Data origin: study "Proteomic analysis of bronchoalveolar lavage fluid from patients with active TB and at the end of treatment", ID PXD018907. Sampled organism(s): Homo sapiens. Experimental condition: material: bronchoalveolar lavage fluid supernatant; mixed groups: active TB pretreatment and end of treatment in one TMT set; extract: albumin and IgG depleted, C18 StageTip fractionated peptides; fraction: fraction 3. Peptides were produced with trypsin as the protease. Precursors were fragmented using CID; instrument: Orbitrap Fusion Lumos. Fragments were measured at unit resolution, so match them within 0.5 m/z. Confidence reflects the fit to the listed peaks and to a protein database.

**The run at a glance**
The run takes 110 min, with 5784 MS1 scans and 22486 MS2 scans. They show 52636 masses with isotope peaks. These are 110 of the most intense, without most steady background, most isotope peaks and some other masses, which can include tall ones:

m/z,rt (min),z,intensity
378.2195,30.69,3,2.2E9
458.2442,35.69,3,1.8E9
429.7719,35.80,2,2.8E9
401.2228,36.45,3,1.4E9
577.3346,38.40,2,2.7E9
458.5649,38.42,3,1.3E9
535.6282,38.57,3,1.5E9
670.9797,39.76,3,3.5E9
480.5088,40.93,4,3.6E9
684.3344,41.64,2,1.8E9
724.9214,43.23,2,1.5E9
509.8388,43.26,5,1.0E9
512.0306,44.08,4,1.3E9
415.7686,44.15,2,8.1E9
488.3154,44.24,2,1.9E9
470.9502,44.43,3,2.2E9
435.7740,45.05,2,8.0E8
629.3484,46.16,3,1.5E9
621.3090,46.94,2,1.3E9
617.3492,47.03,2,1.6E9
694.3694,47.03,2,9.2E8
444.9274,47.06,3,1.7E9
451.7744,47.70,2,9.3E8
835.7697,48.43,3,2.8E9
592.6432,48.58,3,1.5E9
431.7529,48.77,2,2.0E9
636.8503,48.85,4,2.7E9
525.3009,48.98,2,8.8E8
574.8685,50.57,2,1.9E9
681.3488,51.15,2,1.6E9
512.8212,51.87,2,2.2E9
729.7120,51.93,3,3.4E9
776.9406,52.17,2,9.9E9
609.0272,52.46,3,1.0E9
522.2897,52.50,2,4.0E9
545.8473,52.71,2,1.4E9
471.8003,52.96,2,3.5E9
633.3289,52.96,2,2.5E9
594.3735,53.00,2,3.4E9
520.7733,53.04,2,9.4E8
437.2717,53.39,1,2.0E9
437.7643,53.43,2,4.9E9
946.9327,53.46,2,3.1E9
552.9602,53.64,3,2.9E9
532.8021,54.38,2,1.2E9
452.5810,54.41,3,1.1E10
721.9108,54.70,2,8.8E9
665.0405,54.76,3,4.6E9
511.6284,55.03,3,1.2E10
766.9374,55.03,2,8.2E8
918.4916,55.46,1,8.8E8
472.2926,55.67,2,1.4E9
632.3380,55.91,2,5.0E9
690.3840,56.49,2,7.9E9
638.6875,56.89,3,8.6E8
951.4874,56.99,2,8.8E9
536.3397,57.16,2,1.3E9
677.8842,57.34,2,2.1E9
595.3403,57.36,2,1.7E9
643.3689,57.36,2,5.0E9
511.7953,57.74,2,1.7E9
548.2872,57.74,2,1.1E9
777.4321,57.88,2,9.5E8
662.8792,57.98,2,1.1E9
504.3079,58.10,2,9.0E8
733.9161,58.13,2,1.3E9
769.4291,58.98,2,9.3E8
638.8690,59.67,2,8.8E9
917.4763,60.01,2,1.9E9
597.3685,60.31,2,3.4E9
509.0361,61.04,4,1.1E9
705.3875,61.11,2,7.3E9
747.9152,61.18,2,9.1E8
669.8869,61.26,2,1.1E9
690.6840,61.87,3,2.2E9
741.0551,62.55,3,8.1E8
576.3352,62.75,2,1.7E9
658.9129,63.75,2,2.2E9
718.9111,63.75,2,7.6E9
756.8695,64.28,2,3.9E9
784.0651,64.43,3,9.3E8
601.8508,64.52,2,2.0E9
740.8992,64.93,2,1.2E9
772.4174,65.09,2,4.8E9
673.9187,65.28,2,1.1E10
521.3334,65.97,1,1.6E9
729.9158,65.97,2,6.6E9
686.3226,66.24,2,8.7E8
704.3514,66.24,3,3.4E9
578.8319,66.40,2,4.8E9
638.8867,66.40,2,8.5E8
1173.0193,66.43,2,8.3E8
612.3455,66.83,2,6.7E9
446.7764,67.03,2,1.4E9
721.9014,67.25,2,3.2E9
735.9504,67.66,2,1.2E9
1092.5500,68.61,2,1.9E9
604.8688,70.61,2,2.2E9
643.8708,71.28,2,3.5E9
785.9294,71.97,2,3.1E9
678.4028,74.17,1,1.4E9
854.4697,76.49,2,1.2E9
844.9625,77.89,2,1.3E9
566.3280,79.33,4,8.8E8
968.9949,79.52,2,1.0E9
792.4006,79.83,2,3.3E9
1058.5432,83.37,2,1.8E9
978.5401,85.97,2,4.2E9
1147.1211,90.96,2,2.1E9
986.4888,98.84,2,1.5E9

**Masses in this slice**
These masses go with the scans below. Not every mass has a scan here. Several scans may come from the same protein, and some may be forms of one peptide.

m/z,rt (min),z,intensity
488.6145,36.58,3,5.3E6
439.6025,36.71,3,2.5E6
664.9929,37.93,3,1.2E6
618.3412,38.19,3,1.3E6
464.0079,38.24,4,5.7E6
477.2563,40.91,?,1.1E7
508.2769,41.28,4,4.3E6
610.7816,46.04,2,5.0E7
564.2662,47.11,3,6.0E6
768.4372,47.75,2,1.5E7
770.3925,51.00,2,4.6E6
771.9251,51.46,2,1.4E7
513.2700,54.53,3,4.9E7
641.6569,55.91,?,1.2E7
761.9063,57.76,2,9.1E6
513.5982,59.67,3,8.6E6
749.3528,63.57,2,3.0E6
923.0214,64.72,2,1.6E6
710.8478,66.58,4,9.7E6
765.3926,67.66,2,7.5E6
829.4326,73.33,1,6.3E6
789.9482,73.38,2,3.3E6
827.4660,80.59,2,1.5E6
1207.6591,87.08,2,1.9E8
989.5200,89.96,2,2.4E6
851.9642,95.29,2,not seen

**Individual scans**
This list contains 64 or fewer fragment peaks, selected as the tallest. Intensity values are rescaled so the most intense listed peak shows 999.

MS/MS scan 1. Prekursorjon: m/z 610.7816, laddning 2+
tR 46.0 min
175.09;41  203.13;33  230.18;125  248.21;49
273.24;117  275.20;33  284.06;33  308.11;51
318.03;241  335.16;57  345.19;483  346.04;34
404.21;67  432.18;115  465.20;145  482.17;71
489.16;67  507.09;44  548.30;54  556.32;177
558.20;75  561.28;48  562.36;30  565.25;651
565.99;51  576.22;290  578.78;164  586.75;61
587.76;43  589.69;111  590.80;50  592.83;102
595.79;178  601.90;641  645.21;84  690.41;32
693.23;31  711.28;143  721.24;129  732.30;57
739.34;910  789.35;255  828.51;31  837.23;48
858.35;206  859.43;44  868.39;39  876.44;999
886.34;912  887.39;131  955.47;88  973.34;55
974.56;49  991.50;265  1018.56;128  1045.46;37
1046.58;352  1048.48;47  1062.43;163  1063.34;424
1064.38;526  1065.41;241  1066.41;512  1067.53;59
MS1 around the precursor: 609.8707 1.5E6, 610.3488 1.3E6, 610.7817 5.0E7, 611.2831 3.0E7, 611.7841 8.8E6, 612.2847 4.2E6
Match: [TMT6plex]-DSGSYFC[Carbamidomethyl]R
Assignment confidence: 99%
Source protein: Low affinity immunoglobulin gamma Fc region receptor III-B (FCGR3B, O75015) (or a close relative)
Peak identities:
y1	175.09
y2-NH3	318.03
y2	335.16
b1	345.19
a2	404.21
b2	432.18
y3-NH3	465.20
y3	482.17
b3	489.16
a4	548.30
b4-H2O	558.20
b4	576.22
precursor-H2O²⁺	601.90
y4	645.21
a5	711.28
b5-H2O	721.24
y5	732.30
b5	739.34
y6	789.35
y7-H2O or a6	858.35
b6-H2O	868.39
y7	876.44
b6	886.34
b6 iso1	887.39
b7	1046.58

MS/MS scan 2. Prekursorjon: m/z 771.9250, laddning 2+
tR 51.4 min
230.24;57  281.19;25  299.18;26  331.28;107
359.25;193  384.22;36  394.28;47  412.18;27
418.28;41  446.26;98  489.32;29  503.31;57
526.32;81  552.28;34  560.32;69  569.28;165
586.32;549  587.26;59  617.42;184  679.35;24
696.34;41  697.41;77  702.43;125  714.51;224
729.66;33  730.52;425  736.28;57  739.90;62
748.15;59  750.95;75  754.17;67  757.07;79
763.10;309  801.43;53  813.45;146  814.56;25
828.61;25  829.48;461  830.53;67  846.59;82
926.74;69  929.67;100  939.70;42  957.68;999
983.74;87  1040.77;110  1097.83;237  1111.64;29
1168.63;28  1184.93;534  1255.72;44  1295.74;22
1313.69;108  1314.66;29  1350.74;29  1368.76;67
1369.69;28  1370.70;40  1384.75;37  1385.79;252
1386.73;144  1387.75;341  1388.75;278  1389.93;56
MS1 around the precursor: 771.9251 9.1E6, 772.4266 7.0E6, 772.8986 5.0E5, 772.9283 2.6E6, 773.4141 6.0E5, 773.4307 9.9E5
Match: [TMT6plex]-ESGGGLVQPGGSLR
Assignment confidence: 99%
Source protein: Immunoglobulin heavy variable 3-7 (IGHV3-7, P01780) (or a close relative)
Peak identities:
a1	331.28
b1	359.25
a2	418.28
b2	446.26
y5	489.32
b3	503.31
b4	560.32
y6-NH3	569.28
y6	586.32
y6 iso1	587.26
b5	617.42
y7-NH3	697.41
a6	702.43
y7	714.51
b6	730.52
precursor-H2O²⁺	763.10
y8	813.45
y8 iso1	814.56
b7	829.48
b7 iso1	830.53
y9	926.74
a8	929.67
b8-H2O	939.70
b8	957.68
y10	983.74
y11	1040.77
y12	1097.83
b10	1111.64
b11	1168.63
y13	1184.93
b12	1255.72
b13-H2O	1350.74
b13	1368.76
b13 iso1	1369.69

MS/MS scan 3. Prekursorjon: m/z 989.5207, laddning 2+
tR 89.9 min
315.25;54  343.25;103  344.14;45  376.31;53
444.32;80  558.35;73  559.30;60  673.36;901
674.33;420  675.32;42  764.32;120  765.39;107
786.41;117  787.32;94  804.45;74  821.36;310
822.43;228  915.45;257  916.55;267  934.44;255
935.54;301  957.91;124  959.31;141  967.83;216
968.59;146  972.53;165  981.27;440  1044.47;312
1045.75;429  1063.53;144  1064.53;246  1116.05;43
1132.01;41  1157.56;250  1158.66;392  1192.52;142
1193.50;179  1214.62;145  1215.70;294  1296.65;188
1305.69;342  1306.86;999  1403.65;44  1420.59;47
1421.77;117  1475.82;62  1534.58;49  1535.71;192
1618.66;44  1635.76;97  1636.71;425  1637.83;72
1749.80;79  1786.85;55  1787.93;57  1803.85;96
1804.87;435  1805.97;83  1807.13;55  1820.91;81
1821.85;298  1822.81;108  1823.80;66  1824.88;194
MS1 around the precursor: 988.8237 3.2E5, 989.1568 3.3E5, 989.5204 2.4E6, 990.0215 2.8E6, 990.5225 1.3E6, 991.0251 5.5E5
Match: [TMT6plex]-LTNDIEELGPYTLDR
Assignment confidence: 99%
Source protein: Mucin-16 (MUC16, Q8WXI7)
Peak identities:
a1	315.25
b1	343.25
b2	444.32
b3	558.35
b4	673.36
b4 iso1	674.33
y6	764.32
b5	786.41
y7-NH3	804.45
y7	821.36
b6	915.45
y8	934.44
precursor-NH3²⁺	981.27
b7	1044.47
y9	1063.53
b8	1157.56
y10	1192.52
b9	1214.62
y11	1305.69
y12-NH3	1403.65
y12	1420.59
y13	1534.58
y14-NH3	1618.66
y14	1635.76
b14-NH3	1786.85
b14-NH3 iso1	1787.93
b14	1803.85

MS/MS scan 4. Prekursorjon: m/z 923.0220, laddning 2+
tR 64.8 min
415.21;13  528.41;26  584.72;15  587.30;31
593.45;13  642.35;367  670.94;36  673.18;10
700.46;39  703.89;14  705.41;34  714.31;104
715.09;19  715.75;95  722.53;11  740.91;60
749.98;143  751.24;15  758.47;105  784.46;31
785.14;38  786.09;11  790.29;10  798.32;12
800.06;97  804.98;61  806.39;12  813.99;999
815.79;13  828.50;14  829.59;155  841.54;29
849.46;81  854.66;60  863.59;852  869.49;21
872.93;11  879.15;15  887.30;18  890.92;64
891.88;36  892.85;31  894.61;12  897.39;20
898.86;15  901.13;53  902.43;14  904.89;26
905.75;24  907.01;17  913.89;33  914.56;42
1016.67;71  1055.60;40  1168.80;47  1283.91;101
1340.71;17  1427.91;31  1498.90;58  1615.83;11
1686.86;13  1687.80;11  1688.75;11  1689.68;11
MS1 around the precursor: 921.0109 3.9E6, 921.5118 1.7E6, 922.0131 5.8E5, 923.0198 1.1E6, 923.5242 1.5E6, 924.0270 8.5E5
Match: [TMT6plex]-K[TMT6plex]IEPELDGSAQVT
Assignment confidence: 99%
Source protein: Glucose-6-phosphate isomerase (GPI, P06744)
Peak identities:
b1	587.30
b7²⁺	642.35
b8²⁺	670.94
b2	700.46
b9²⁺	714.31
b10²⁺	749.98
b11²⁺	813.99
b3	829.59
b12²⁺	863.59
y10	1016.67
b5	1055.60
b6	1168.80
b7	1283.91
b9	1427.91
b10	1498.90

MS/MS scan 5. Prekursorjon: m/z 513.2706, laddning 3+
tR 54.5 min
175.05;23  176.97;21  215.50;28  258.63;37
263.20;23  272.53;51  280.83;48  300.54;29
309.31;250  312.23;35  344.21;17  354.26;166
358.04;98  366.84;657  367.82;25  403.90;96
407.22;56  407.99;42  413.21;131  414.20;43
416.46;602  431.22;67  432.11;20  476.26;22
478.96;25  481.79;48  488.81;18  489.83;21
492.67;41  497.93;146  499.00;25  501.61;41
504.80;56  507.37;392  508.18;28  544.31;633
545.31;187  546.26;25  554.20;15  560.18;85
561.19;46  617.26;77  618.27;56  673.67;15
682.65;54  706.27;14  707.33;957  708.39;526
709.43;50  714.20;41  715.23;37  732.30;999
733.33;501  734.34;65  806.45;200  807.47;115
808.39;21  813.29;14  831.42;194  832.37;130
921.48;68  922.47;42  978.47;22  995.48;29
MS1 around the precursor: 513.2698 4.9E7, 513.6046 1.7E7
Match: [TMT6plex]-DSLYVNGFTHR
Assignment confidence: 99%
Source protein: Mucin-16 (MUC16, Q8WXI7)
Peak identities:
y1	175.05
y5²⁺	309.31
y2	312.23
y3	413.21
b7²⁺	489.83
precursor-H2O³⁺	507.37
y4	560.18
y5	617.26
b6	921.48
b6 iso1	922.47
b7	978.47

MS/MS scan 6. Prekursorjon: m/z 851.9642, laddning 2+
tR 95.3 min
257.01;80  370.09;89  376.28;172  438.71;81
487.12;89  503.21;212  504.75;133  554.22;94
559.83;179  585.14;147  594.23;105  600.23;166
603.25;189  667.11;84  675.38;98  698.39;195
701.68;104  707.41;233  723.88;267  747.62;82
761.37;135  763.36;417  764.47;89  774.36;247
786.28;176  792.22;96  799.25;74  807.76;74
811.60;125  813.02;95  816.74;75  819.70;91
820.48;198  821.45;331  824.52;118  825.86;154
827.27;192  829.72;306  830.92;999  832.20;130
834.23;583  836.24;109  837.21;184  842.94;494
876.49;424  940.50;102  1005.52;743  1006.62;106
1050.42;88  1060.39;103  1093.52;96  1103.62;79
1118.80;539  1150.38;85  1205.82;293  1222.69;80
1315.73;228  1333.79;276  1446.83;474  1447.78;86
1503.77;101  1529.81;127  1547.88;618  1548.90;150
Match: [TMT6plex]-EQLYLELSQLTH
Assignment confidence: 99%
Source protein: Mucin-16 (MUC16, Q8WXI7)
Peak identities:
y2	257.01
y3	370.09
b3	600.23
y6	698.39
b4	763.36
b4 iso1	764.47
precursor-H2O²⁺	842.94
b5	876.49
y8	940.50
b6	1005.52
b6 iso1	1006.62
y9	1103.62
b7	1118.80
b8	1205.82
b9-H2O	1315.73
b9	1333.79
b10	1446.83
b10 iso1	1447.78
b11-H2O	1529.81
b11	1547.88
b11 iso1	1548.90

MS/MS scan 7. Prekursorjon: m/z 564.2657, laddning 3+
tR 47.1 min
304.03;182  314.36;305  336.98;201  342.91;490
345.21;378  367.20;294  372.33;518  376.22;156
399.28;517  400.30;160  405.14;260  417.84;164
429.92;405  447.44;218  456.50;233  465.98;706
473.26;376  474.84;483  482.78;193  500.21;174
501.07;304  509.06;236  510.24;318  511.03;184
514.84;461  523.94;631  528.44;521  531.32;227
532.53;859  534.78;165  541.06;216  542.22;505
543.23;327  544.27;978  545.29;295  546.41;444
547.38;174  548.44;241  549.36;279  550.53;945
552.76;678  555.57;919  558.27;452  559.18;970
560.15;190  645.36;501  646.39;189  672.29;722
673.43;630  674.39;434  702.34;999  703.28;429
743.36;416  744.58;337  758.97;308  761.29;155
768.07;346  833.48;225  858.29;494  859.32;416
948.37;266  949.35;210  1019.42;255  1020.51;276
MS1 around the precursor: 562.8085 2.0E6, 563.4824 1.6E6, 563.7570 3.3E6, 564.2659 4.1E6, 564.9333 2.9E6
Match: [TMT6plex]-N[Deamidated]GAATGMDAIC[Carbamidomethyl]SHR
Assignment confidence: 98%
Source protein: Mucin-16 (MUC16, Q8WXI7)
Peak identities:
b1	345.21
y3	399.28
y3 iso1	400.30
y7²⁺	429.92
b3	473.26
b8²⁺	474.84
b9²⁺	510.24
y9²⁺	523.94
b4	544.27
b4 iso1	545.29
y4	559.18
y4 iso1	560.15
b5 or y12²⁺	645.36
y5	672.29
b6	702.34
b6 iso1	703.28
y6	743.36
b13²⁺	758.97
b7	833.48
y7	858.29
b8	948.37
b9	1019.42

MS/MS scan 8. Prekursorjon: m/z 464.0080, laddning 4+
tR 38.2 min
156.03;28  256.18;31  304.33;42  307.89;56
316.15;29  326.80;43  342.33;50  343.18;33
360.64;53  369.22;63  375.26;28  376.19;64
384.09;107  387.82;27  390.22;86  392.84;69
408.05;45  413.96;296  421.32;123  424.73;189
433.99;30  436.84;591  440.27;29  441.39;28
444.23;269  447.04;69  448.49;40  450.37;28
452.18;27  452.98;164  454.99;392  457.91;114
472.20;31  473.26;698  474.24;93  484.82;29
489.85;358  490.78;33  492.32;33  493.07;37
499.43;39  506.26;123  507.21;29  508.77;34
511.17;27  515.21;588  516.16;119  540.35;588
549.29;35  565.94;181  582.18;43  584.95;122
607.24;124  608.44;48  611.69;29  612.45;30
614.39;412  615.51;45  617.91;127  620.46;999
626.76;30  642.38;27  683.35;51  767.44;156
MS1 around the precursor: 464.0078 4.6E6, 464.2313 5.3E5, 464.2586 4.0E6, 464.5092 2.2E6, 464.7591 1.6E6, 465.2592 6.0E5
Match: [TMT6plex]-VDAVC[Carbamidomethyl]THRPDPK[TMT6plex]
Assignment confidence: 99%
Source protein: Mucin-16 (MUC16, Q8WXI7)
Peak identities:
y1	376.19
b8³⁺	390.22
y8³⁺	413.96
y5²⁺	421.32
b2	444.23
y2	473.26
y2 iso1	474.24
y6²⁺	489.85
b3	515.21
b3 iso1	516.16
y7²⁺	540.35
b8²⁺	584.95
b4	614.39
b4 iso1	615.51
y8²⁺	620.46

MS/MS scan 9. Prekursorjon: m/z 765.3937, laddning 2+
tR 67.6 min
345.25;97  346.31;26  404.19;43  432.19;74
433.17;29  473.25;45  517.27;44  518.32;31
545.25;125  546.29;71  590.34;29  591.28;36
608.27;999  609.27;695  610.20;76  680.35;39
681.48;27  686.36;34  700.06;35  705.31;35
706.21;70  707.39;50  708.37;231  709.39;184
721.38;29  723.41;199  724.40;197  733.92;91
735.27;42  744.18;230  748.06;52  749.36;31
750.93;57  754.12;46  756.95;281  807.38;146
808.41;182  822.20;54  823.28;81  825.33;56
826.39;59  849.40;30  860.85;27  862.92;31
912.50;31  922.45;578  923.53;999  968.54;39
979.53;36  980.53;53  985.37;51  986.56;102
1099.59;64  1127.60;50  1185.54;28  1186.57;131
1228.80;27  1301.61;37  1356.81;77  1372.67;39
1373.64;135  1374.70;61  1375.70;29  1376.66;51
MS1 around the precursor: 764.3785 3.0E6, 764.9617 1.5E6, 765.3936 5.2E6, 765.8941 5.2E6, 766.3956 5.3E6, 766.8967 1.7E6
Match: [TMT6plex]-DSLYVN[Deamidated]GFTQR
Assignment confidence: 99%
Source protein: Mucin-16 (MUC16, Q8WXI7)
Peak identities:
b1	345.25
b2	432.19
b2 iso1	433.17
a3	517.27
b3	545.25
y5-H2O	590.34
y5-NH3	591.28
y5	608.27
a4	680.35
y6-H2O	705.31
y6-NH3	706.21
b4	708.37
y6	723.41
b5	807.38
b6	922.45
b7	979.53
y8	985.37
y10	1185.54

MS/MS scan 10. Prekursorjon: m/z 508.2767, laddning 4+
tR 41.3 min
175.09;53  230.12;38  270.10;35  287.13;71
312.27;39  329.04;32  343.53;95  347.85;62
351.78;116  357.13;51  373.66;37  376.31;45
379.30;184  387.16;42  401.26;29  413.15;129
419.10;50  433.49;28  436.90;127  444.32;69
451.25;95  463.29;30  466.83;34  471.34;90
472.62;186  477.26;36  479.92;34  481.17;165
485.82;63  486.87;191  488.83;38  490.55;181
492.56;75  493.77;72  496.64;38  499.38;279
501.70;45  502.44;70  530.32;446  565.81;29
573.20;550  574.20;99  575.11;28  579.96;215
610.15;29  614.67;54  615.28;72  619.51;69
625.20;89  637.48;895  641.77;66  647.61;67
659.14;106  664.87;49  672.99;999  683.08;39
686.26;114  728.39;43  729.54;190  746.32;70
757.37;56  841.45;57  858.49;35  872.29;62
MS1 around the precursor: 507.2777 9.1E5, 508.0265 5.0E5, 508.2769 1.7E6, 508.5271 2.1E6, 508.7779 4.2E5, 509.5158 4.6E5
Match: [TMT6plex]-K[TMT6plex]DGAATGVDAIC[Carbamidomethyl]THR
Assignment confidence: 99%
Source protein: Mucin-16 (MUC16, Q8WXI7)
Peak identities:
y1	175.09
y9³⁺ or y5²⁺	343.53
b2²⁺	351.78
y6²⁺	379.30
y3	413.15
y7²⁺	436.90
b5²⁺	451.25
b7²⁺	530.32
y4	573.20
y4 iso1	574.20
b8²⁺	579.96
b9²⁺	637.48
b10²⁺	672.99
y5	686.26
b11²⁺	729.54
y6	757.37
y7	872.29

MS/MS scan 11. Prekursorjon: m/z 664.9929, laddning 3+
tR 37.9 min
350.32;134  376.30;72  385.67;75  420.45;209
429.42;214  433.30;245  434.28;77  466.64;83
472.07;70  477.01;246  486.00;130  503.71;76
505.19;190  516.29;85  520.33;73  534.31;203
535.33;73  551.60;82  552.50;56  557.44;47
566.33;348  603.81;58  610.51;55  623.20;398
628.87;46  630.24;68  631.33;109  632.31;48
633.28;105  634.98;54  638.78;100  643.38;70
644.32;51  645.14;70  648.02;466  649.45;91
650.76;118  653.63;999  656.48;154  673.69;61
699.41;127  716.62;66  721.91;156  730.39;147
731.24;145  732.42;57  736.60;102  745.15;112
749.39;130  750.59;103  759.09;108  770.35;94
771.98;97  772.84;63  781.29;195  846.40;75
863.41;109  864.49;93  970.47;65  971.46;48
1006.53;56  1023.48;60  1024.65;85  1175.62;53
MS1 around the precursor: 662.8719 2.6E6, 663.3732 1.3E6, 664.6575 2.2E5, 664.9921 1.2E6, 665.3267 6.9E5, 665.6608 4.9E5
Match: [TMT6plex]-C[Carbamidomethyl]N[Deamidated]GHASLC[Carbamidomethyl]NTNTGK[TMT6plex]
Assignment confidence: 98%
Source protein: Attractin (ATRN, O75882)
Peak identities:
b4²⁺	350.32
y1	376.30
b5²⁺	385.67
b6²⁺	429.42
y2	433.30
y2 iso1	434.28
b7²⁺	486.00
b2	505.19
y3-H2O	516.29
y3	534.31
y3 iso1	535.33
b9²⁺	623.20
y4-NH3	631.33
y4-NH3 iso1	632.31
y10-H2O²⁺	638.78
y10²⁺	648.02
b4	699.41
y11²⁺	716.62
b11²⁺	730.39
y12²⁺	745.15
y5	749.39
b5	770.35
b12-H2O²⁺	771.98
b12²⁺	781.29
y6-NH3	846.40
y6	863.41
b7	970.47
b7 iso1	971.46
y7	1023.48

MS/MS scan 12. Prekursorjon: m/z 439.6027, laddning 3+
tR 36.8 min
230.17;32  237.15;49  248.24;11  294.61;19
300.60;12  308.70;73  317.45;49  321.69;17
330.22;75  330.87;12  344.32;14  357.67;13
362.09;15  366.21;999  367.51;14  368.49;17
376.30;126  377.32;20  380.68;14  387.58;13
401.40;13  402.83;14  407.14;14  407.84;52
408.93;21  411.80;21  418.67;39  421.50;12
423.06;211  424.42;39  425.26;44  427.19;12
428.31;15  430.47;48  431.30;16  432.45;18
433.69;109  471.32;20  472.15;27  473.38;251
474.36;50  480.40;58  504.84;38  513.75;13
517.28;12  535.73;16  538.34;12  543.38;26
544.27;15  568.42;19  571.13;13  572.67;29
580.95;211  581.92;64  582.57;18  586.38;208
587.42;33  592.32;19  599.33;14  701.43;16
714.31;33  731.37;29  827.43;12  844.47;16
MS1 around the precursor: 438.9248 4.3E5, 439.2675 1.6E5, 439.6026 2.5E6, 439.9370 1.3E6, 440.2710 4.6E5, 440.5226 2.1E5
Match: [TMT6plex]-RTEDLPK[TMT6plex]
Assignment confidence: 95%
Source protein: Low affinity immunoglobulin gamma Fc region receptor III-B (FCGR3B, O75015) (or a close relative)
Peak identities:
y2²⁺	237.15
b3²⁺	308.70
b4²⁺	366.21
y1	376.30
y1 iso1	377.32
b5²⁺	423.06
precursor-H2O³⁺	433.69
y2	473.38
y2 iso1	474.36
y3	586.38
y3 iso1	587.42
b4	731.37

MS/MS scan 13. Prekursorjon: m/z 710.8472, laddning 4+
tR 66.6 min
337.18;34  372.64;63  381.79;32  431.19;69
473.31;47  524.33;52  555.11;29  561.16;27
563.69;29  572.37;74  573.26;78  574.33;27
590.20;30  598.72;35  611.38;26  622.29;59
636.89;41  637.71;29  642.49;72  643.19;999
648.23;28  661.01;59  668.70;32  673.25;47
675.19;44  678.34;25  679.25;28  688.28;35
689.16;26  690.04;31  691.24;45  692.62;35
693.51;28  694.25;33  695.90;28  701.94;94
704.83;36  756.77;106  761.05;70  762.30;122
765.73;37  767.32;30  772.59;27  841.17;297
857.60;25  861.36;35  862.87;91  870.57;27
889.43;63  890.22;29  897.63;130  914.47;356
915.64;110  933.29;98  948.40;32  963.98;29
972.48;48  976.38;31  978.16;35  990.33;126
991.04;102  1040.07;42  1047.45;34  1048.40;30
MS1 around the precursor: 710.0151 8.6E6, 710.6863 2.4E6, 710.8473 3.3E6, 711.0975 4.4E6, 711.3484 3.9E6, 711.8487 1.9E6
Match: [TMT6plex]-DSSATAVDAIC[Carbamidomethyl]THRPDPEDLGLDR
Assignment confidence: 99%
Source protein: Mucin-16 (MUC16, Q8WXI7)
Peak identities:
y5	573.26
y5 iso1	574.33
b4	590.20
b16³⁺	643.19
y6	688.28
b5	691.24
b19³⁺	756.77
b6	762.30
y14²⁺	841.17
b7	861.36
y15²⁺ or b15-H2O²⁺	897.63
y8	914.47
y8 iso1	915.64
y16²⁺	933.29
b8	976.38
y17²⁺	990.33
b9	1047.45

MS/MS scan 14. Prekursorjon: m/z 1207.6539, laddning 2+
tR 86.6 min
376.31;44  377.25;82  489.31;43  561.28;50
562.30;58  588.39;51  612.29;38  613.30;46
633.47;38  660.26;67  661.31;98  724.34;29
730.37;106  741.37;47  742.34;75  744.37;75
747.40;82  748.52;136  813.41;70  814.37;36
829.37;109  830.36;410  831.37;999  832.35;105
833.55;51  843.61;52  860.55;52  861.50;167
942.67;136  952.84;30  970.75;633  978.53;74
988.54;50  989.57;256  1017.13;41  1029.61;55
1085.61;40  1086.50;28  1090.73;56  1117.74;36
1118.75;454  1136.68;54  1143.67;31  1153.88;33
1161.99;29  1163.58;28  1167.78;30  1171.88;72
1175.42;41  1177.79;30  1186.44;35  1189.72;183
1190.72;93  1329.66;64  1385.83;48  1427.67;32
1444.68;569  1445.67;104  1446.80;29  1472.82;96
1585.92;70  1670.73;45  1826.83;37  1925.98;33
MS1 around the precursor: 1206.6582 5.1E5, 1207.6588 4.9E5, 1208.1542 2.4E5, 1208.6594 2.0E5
Match: [TMT6plex]-WGQEVISGNEDPEGVVLK[TMT6plex]
Assignment confidence: 99%
Source protein: Epithelial discoidin domain-containing receptor 1 (DDR1, Q08345)
Peak identities:
y1	376.31
y2	489.31
y3	588.39
b4	730.37
y5	744.37
b5	829.37
b6	942.67
y7	970.75
b7	1029.61
y8	1085.61
b10	1329.66
y11	1385.83
b11-NH3	1427.67
b11	1444.68
b11 iso1	1445.67
y12	1472.82
y13	1585.92
b13	1670.73
b15	1826.83
b16	1925.98

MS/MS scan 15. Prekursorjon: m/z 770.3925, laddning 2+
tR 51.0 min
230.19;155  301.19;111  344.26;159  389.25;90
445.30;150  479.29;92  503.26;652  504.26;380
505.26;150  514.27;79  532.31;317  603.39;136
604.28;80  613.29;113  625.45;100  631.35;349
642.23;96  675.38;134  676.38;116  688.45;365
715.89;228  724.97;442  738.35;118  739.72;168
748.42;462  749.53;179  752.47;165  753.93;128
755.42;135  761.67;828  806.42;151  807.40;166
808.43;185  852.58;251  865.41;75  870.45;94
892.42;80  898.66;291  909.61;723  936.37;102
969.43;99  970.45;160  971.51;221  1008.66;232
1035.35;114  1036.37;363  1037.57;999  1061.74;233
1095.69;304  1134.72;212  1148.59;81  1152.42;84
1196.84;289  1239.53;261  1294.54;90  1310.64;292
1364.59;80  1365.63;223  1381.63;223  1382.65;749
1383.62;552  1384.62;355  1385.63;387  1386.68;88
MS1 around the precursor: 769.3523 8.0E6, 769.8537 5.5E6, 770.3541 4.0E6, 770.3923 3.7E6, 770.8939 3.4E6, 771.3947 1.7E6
Match: [TMT6plex]-NTSVGPLYSGC[Carbamidomethyl]R
Assignment confidence: 99%
Source protein: Mucin-16 (MUC16, Q8WXI7)
Peak identities:
b1	344.26
b2	445.30
y4	479.29
b3-H2O	514.27
b3	532.31
y5-NH3	625.45
b4	631.35
b5	688.45
y6	755.42
precursor-H2O²⁺	761.67
y7	852.58
b7	898.66
y8	909.61
y9	1008.66
b8	1061.74
y10	1095.69
y11	1196.84

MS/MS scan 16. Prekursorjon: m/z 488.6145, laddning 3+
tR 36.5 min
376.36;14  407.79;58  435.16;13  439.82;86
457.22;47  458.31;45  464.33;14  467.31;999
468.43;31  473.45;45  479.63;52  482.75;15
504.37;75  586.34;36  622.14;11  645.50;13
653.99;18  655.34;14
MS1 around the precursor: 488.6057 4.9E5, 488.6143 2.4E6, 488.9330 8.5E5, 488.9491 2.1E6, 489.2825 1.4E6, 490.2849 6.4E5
Relative to scan 12, this peptide measures about 147.04 Da heavier. The peaks in common include that scan's y2 and y3. Moved by the same mass, divided by the ion's charge: scan 12's b4²⁺ to 439.82 (b5²⁺ here).
Match: [TMT6plex]-M[Oxidation]RTEDLPK[TMT6plex]
Assignment confidence: 60%
Source protein: Low affinity immunoglobulin gamma Fc region receptor III-B (FCGR3B, O75015) (or a close relative), if the peptide is right
Peak identities:
b5²⁺	439.82
y2	473.45
y3	586.34

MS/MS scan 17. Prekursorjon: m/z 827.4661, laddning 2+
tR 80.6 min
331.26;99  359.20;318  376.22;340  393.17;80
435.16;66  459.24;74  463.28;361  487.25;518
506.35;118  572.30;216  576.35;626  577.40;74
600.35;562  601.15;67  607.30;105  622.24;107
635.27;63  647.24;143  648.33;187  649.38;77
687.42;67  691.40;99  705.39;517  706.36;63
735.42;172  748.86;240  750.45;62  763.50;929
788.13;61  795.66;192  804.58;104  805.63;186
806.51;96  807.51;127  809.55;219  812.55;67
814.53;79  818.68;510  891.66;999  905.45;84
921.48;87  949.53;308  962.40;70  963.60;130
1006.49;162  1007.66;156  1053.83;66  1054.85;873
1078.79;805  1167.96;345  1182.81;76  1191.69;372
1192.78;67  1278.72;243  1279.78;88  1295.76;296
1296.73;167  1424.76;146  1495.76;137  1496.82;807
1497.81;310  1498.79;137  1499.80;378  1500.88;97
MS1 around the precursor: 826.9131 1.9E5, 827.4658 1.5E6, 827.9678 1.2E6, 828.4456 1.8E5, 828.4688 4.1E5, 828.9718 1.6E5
Match: [TMT6plex]-EQLYWELSK[TMT6plex]
Assignment confidence: 99%
Source protein: Mucin-16 (MUC16, Q8WXI7)
Peak identities:
a1	331.26
b1	359.20
y1	376.22
a2	459.24
y2	463.28
b2	487.25
a3	572.30
y3	576.35
y3 iso1	577.40
b3	600.35
y8²⁺	648.33
y4-H2O	687.42
y4	705.39
y4 iso1	706.36
a4	735.42
b4	763.50
precursor-H2O²⁺	818.68
y5	891.66
a5	921.48
b5	949.53
y6	1054.85
b6	1078.79
y7	1167.96
b7	1191.69
b7 iso1	1192.78
b8	1278.72
b8 iso1	1279.78
y8	1295.76
y8 iso1	1296.73

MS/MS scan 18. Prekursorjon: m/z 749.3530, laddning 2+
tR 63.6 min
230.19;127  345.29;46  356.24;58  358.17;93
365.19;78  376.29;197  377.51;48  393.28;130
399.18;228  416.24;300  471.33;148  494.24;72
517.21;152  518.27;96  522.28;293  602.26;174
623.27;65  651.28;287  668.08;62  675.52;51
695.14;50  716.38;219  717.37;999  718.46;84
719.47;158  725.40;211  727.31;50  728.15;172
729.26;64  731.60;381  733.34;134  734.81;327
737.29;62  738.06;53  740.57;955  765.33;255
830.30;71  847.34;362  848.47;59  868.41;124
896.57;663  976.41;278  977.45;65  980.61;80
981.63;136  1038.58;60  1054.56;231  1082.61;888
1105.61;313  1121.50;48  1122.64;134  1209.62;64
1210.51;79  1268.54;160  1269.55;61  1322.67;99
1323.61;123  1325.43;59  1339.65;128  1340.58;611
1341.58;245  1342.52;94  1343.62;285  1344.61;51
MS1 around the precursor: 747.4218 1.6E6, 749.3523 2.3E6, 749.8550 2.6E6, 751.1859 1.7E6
Match: [TMT6plex]-YEENMWPGSR
Assignment confidence: 99%
Source protein: Mucin-16 (MUC16, Q8WXI7)
Peak identities:
y6-H2O²⁺	358.17
a1	365.19
b1	393.28
y4-NH3	399.18
y4	416.24
a2	494.24
b2	522.28
y5	602.26
a3	623.27
b3	651.28
y6-NH3	716.38
y6	733.34
a4	737.29
precursor-H2O²⁺	740.57
b4	765.33
y7-NH3	830.30
y7	847.34
y7 iso1	848.47
a5	868.41
b5	896.57
y8	976.41
y8 iso1	977.45
b6	1082.61
y9	1105.61
b9	1323.61

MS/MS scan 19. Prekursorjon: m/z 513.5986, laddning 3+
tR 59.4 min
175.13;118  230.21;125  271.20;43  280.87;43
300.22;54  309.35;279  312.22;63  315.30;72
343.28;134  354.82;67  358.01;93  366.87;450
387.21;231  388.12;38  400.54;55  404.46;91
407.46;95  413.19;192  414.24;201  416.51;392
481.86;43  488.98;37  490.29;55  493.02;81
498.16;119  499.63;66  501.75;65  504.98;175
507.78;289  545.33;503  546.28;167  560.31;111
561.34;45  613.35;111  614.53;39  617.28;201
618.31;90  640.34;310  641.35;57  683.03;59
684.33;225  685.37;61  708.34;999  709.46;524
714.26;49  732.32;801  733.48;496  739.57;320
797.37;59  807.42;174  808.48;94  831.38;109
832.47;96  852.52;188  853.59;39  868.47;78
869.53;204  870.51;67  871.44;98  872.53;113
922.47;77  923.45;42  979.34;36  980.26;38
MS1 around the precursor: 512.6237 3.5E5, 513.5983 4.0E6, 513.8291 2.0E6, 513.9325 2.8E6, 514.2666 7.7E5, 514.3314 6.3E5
Match: [TMT6plex]-N[Deamidated]SLYVN[Deamidated]GFTHR
Assignment confidence: 95%
Source protein: Mucin-16 (MUC16, Q8WXI7)
Peak identities:
y1	175.13
y5-H2O²⁺	300.22
y5²⁺	309.35
y2	312.22
y6²⁺	366.87
b5²⁺	404.46
y3	413.19
b2-H2O	414.24
y7²⁺	416.51
b7²⁺	490.29
y8²⁺	498.16
precursor-H2O³⁺	507.78
b3	545.33
b3 iso1	546.28
y4	560.31
y4 iso1	561.34
y5	617.28
y5 iso1	618.31
b10²⁺	683.03
b4	708.34
b4 iso1	709.46
y6	732.32
y6 iso1	733.48
b5	807.42
b5 iso1	808.48
y7	831.38
b6	922.47
b6 iso1	923.45
b7	979.34

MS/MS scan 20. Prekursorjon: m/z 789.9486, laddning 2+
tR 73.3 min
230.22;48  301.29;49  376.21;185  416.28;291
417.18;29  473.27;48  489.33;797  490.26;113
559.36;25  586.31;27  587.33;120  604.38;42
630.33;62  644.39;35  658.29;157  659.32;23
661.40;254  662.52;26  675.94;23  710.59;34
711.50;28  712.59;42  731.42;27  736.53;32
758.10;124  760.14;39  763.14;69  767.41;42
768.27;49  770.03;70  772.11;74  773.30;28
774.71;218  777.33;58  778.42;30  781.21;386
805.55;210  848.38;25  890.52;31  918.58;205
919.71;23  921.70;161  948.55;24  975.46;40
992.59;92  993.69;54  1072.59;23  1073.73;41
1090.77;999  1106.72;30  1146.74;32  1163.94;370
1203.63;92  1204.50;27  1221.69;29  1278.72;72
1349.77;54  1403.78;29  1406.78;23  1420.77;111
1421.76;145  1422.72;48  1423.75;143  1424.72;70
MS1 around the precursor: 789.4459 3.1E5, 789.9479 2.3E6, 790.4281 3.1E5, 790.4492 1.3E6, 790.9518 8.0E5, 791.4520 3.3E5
Match: [TMT6plex]-ADGNAFIGDIK[TMT6plex]
Assignment confidence: 99%
Source protein: Inter-alpha-trypsin inhibitor heavy chain H1 (ITIH1, P19827)
Peak identities:
b1	301.29
y1	376.21
b2	416.28
b2 iso1	417.18
b3	473.27
y2	489.33
y2 iso1	490.26
a4	559.36
y3-H2O	586.31
b4	587.33
y3	604.38
a5	630.33
y4-NH3	644.39
b5	658.29
b5 iso1	659.32
y4	661.40
y4 iso1	662.52
y5	774.71
precursor-H2O²⁺	781.21
b6	805.55
a7	890.52
b7	918.58
b7 iso1	919.71
y6	921.70
b8	975.46
y7	992.59
y7 iso1	993.69
b9-H2O	1072.59
b9	1090.77
y8	1106.72
y9-NH3	1146.74
y9	1163.94
b10	1203.63
b10 iso1	1204.50
y10	1278.72

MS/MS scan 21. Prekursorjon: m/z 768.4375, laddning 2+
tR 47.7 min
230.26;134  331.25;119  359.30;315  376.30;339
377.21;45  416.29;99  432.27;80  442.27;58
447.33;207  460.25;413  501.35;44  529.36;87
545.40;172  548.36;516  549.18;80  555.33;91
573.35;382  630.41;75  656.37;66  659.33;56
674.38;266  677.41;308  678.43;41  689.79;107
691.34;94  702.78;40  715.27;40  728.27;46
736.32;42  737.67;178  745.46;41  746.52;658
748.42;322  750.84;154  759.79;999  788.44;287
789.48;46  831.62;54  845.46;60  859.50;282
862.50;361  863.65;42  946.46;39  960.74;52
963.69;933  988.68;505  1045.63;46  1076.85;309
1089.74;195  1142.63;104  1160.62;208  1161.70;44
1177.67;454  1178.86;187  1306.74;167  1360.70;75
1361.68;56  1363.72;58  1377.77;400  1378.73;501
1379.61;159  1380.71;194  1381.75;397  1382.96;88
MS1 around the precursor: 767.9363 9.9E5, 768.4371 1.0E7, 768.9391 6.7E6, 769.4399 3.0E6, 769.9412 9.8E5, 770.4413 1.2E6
Match: [TMT6plex]-ETITNAETAK[TMT6plex]
Assignment confidence: 99%
Source protein: Glucose-6-phosphate isomerase (GPI, P06744)
Peak identities:
a1	331.25
b1	359.30
y1	376.30
y1 iso1	377.21
a2	432.27
b2-H2O	442.27
y2	447.33
b2	460.25
a3	545.40
y3	548.36
y3 iso1	549.18
b3-H2O	555.33
b3	573.35
b4-H2O	656.37
y4-H2O	659.33
b4	674.38
y4	677.41
y4 iso1	678.43
y5	748.42
precursor-H2O²⁺	759.79
b5	788.44
b5 iso1	789.48
y6-NH3	845.46
b6	859.50
y6	862.50
y6 iso1	863.65
y7-NH3	946.46
y7	963.69
b7	988.68
b9-H2O	1142.63
b9	1160.62
b9 iso1	1161.70
y9	1177.67
y9 iso1	1178.86

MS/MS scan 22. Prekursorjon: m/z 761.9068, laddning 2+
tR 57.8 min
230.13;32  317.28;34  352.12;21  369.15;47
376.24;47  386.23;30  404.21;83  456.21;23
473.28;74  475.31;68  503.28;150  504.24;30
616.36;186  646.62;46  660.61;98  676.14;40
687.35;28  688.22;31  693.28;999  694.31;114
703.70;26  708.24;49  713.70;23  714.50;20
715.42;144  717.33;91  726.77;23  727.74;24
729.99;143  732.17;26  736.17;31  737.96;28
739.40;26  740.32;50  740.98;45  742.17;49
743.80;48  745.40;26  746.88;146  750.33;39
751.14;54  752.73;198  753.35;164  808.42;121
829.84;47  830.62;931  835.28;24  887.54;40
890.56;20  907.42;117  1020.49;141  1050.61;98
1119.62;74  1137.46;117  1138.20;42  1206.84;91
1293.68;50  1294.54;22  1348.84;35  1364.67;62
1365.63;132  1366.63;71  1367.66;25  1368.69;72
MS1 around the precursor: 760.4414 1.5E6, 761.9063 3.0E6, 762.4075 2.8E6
Match: [TMT6plex]-SSVLVDGYSPNR
Assignment confidence: 99%
Source protein: Mucin-16 (MUC16, Q8WXI7)
Peak identities:
b1	317.28
y3-NH3	369.15
a2	376.24
b2	404.21
y4-NH3	456.21
y4	473.28
a3	475.31
b3	503.28
b3 iso1	504.24
b4	616.36
a5	687.35
y6	693.28
y6 iso1	694.31
b5	715.42
precursor-H2O²⁺	752.73
y7	808.42
b6	830.62
b7	887.54
y8	907.42
y9	1020.49
b8	1050.61
b9	1137.46

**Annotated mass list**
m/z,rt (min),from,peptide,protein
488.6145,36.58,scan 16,[TMT6plex]-M[Oxidation]RTEDLPK[TMT6plex] (uncertain),"FCGR3B (or a close relative), if the peptide is right"
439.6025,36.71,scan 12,[TMT6plex]-RTEDLPK[TMT6plex],FCGR3B (or a close relative)
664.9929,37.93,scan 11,[TMT6plex]-C[Carbamidomethyl]N[Deamidated]GHASLC[Carbamidomethyl]NTNTGK[TMT6plex],ATRN
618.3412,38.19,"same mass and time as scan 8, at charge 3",[TMT6plex]-VDAVC[Carbamidomethyl]THRPDPK[TMT6plex],MUC16
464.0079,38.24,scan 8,[TMT6plex]-VDAVC[Carbamidomethyl]THRPDPK[TMT6plex],MUC16
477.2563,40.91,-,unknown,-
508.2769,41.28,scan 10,[TMT6plex]-K[TMT6plex]DGAATGVDAIC[Carbamidomethyl]THR,MUC16
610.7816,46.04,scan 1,[TMT6plex]-DSGSYFC[Carbamidomethyl]R,FCGR3B (or a close relative)
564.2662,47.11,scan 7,[TMT6plex]-N[Deamidated]GAATGMDAIC[Carbamidomethyl]SHR,MUC16
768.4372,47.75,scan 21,[TMT6plex]-ETITNAETAK[TMT6plex],GPI
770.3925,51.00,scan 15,[TMT6plex]-NTSVGPLYSGC[Carbamidomethyl]R,MUC16
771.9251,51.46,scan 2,[TMT6plex]-ESGGGLVQPGGSLR,IGHV3-7 (or a close relative)
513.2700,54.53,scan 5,[TMT6plex]-DSLYVNGFTHR,MUC16
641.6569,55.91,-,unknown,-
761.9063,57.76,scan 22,[TMT6plex]-SSVLVDGYSPNR,MUC16
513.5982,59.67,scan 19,[TMT6plex]-N[Deamidated]SLYVN[Deamidated]GFTHR,MUC16
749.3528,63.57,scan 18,[TMT6plex]-YEENMWPGSR,MUC16
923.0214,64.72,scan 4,[TMT6plex]-K[TMT6plex]IEPELDGSAQVT,GPI
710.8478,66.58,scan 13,[TMT6plex]-DSSATAVDAIC[Carbamidomethyl]THRPDPEDLGLDR,MUC16
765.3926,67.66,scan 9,[TMT6plex]-DSLYVN[Deamidated]GFTQR,MUC16
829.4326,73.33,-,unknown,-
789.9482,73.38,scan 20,[TMT6plex]-ADGNAFIGDIK[TMT6plex],ITIH1
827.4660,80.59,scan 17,[TMT6plex]-EQLYWELSK[TMT6plex],MUC16
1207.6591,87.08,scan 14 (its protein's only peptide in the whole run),[TMT6plex]-WGQEVISGNEDPEGVVLK[TMT6plex],DDR1 (rests on one peptide)
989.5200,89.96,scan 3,[TMT6plex]-LTNDIEELGPYTLDR,MUC16
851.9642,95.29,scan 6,[TMT6plex]-EQLYLELSQLTH,MUC16

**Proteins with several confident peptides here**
- Scans 1 and 12: 2 peptides of Low affinity immunoglobulin gamma Fc region receptor III-B (FCGR3B, O75015). These scans cover residues 19-25 and 166-173 of its 233 residues. Each could also come from a close relative. Scan 16 may belong here too.
- Scans 3, 5, 6, 7, 8, 9, 10, 13, 15, 17, 18, 19 and 22: 13 peptides of Mucin-16 (MUC16, Q8WXI7). These scans cover residues 12136-12159, 12184-12194, 12272-12283, 12291-12305, 12316-12339, 12917-12930, 13277-13287, 13391-13402, 13804-13813, 13876-13887, 13900-13910 and 14429-14440 of its 14507 residues.
- Scans 4 and 21: 2 peptides of Glucose-6-phosphate isomerase (GPI, P06744). These scans cover residues 217-226 and 524-536 of its 558 residues.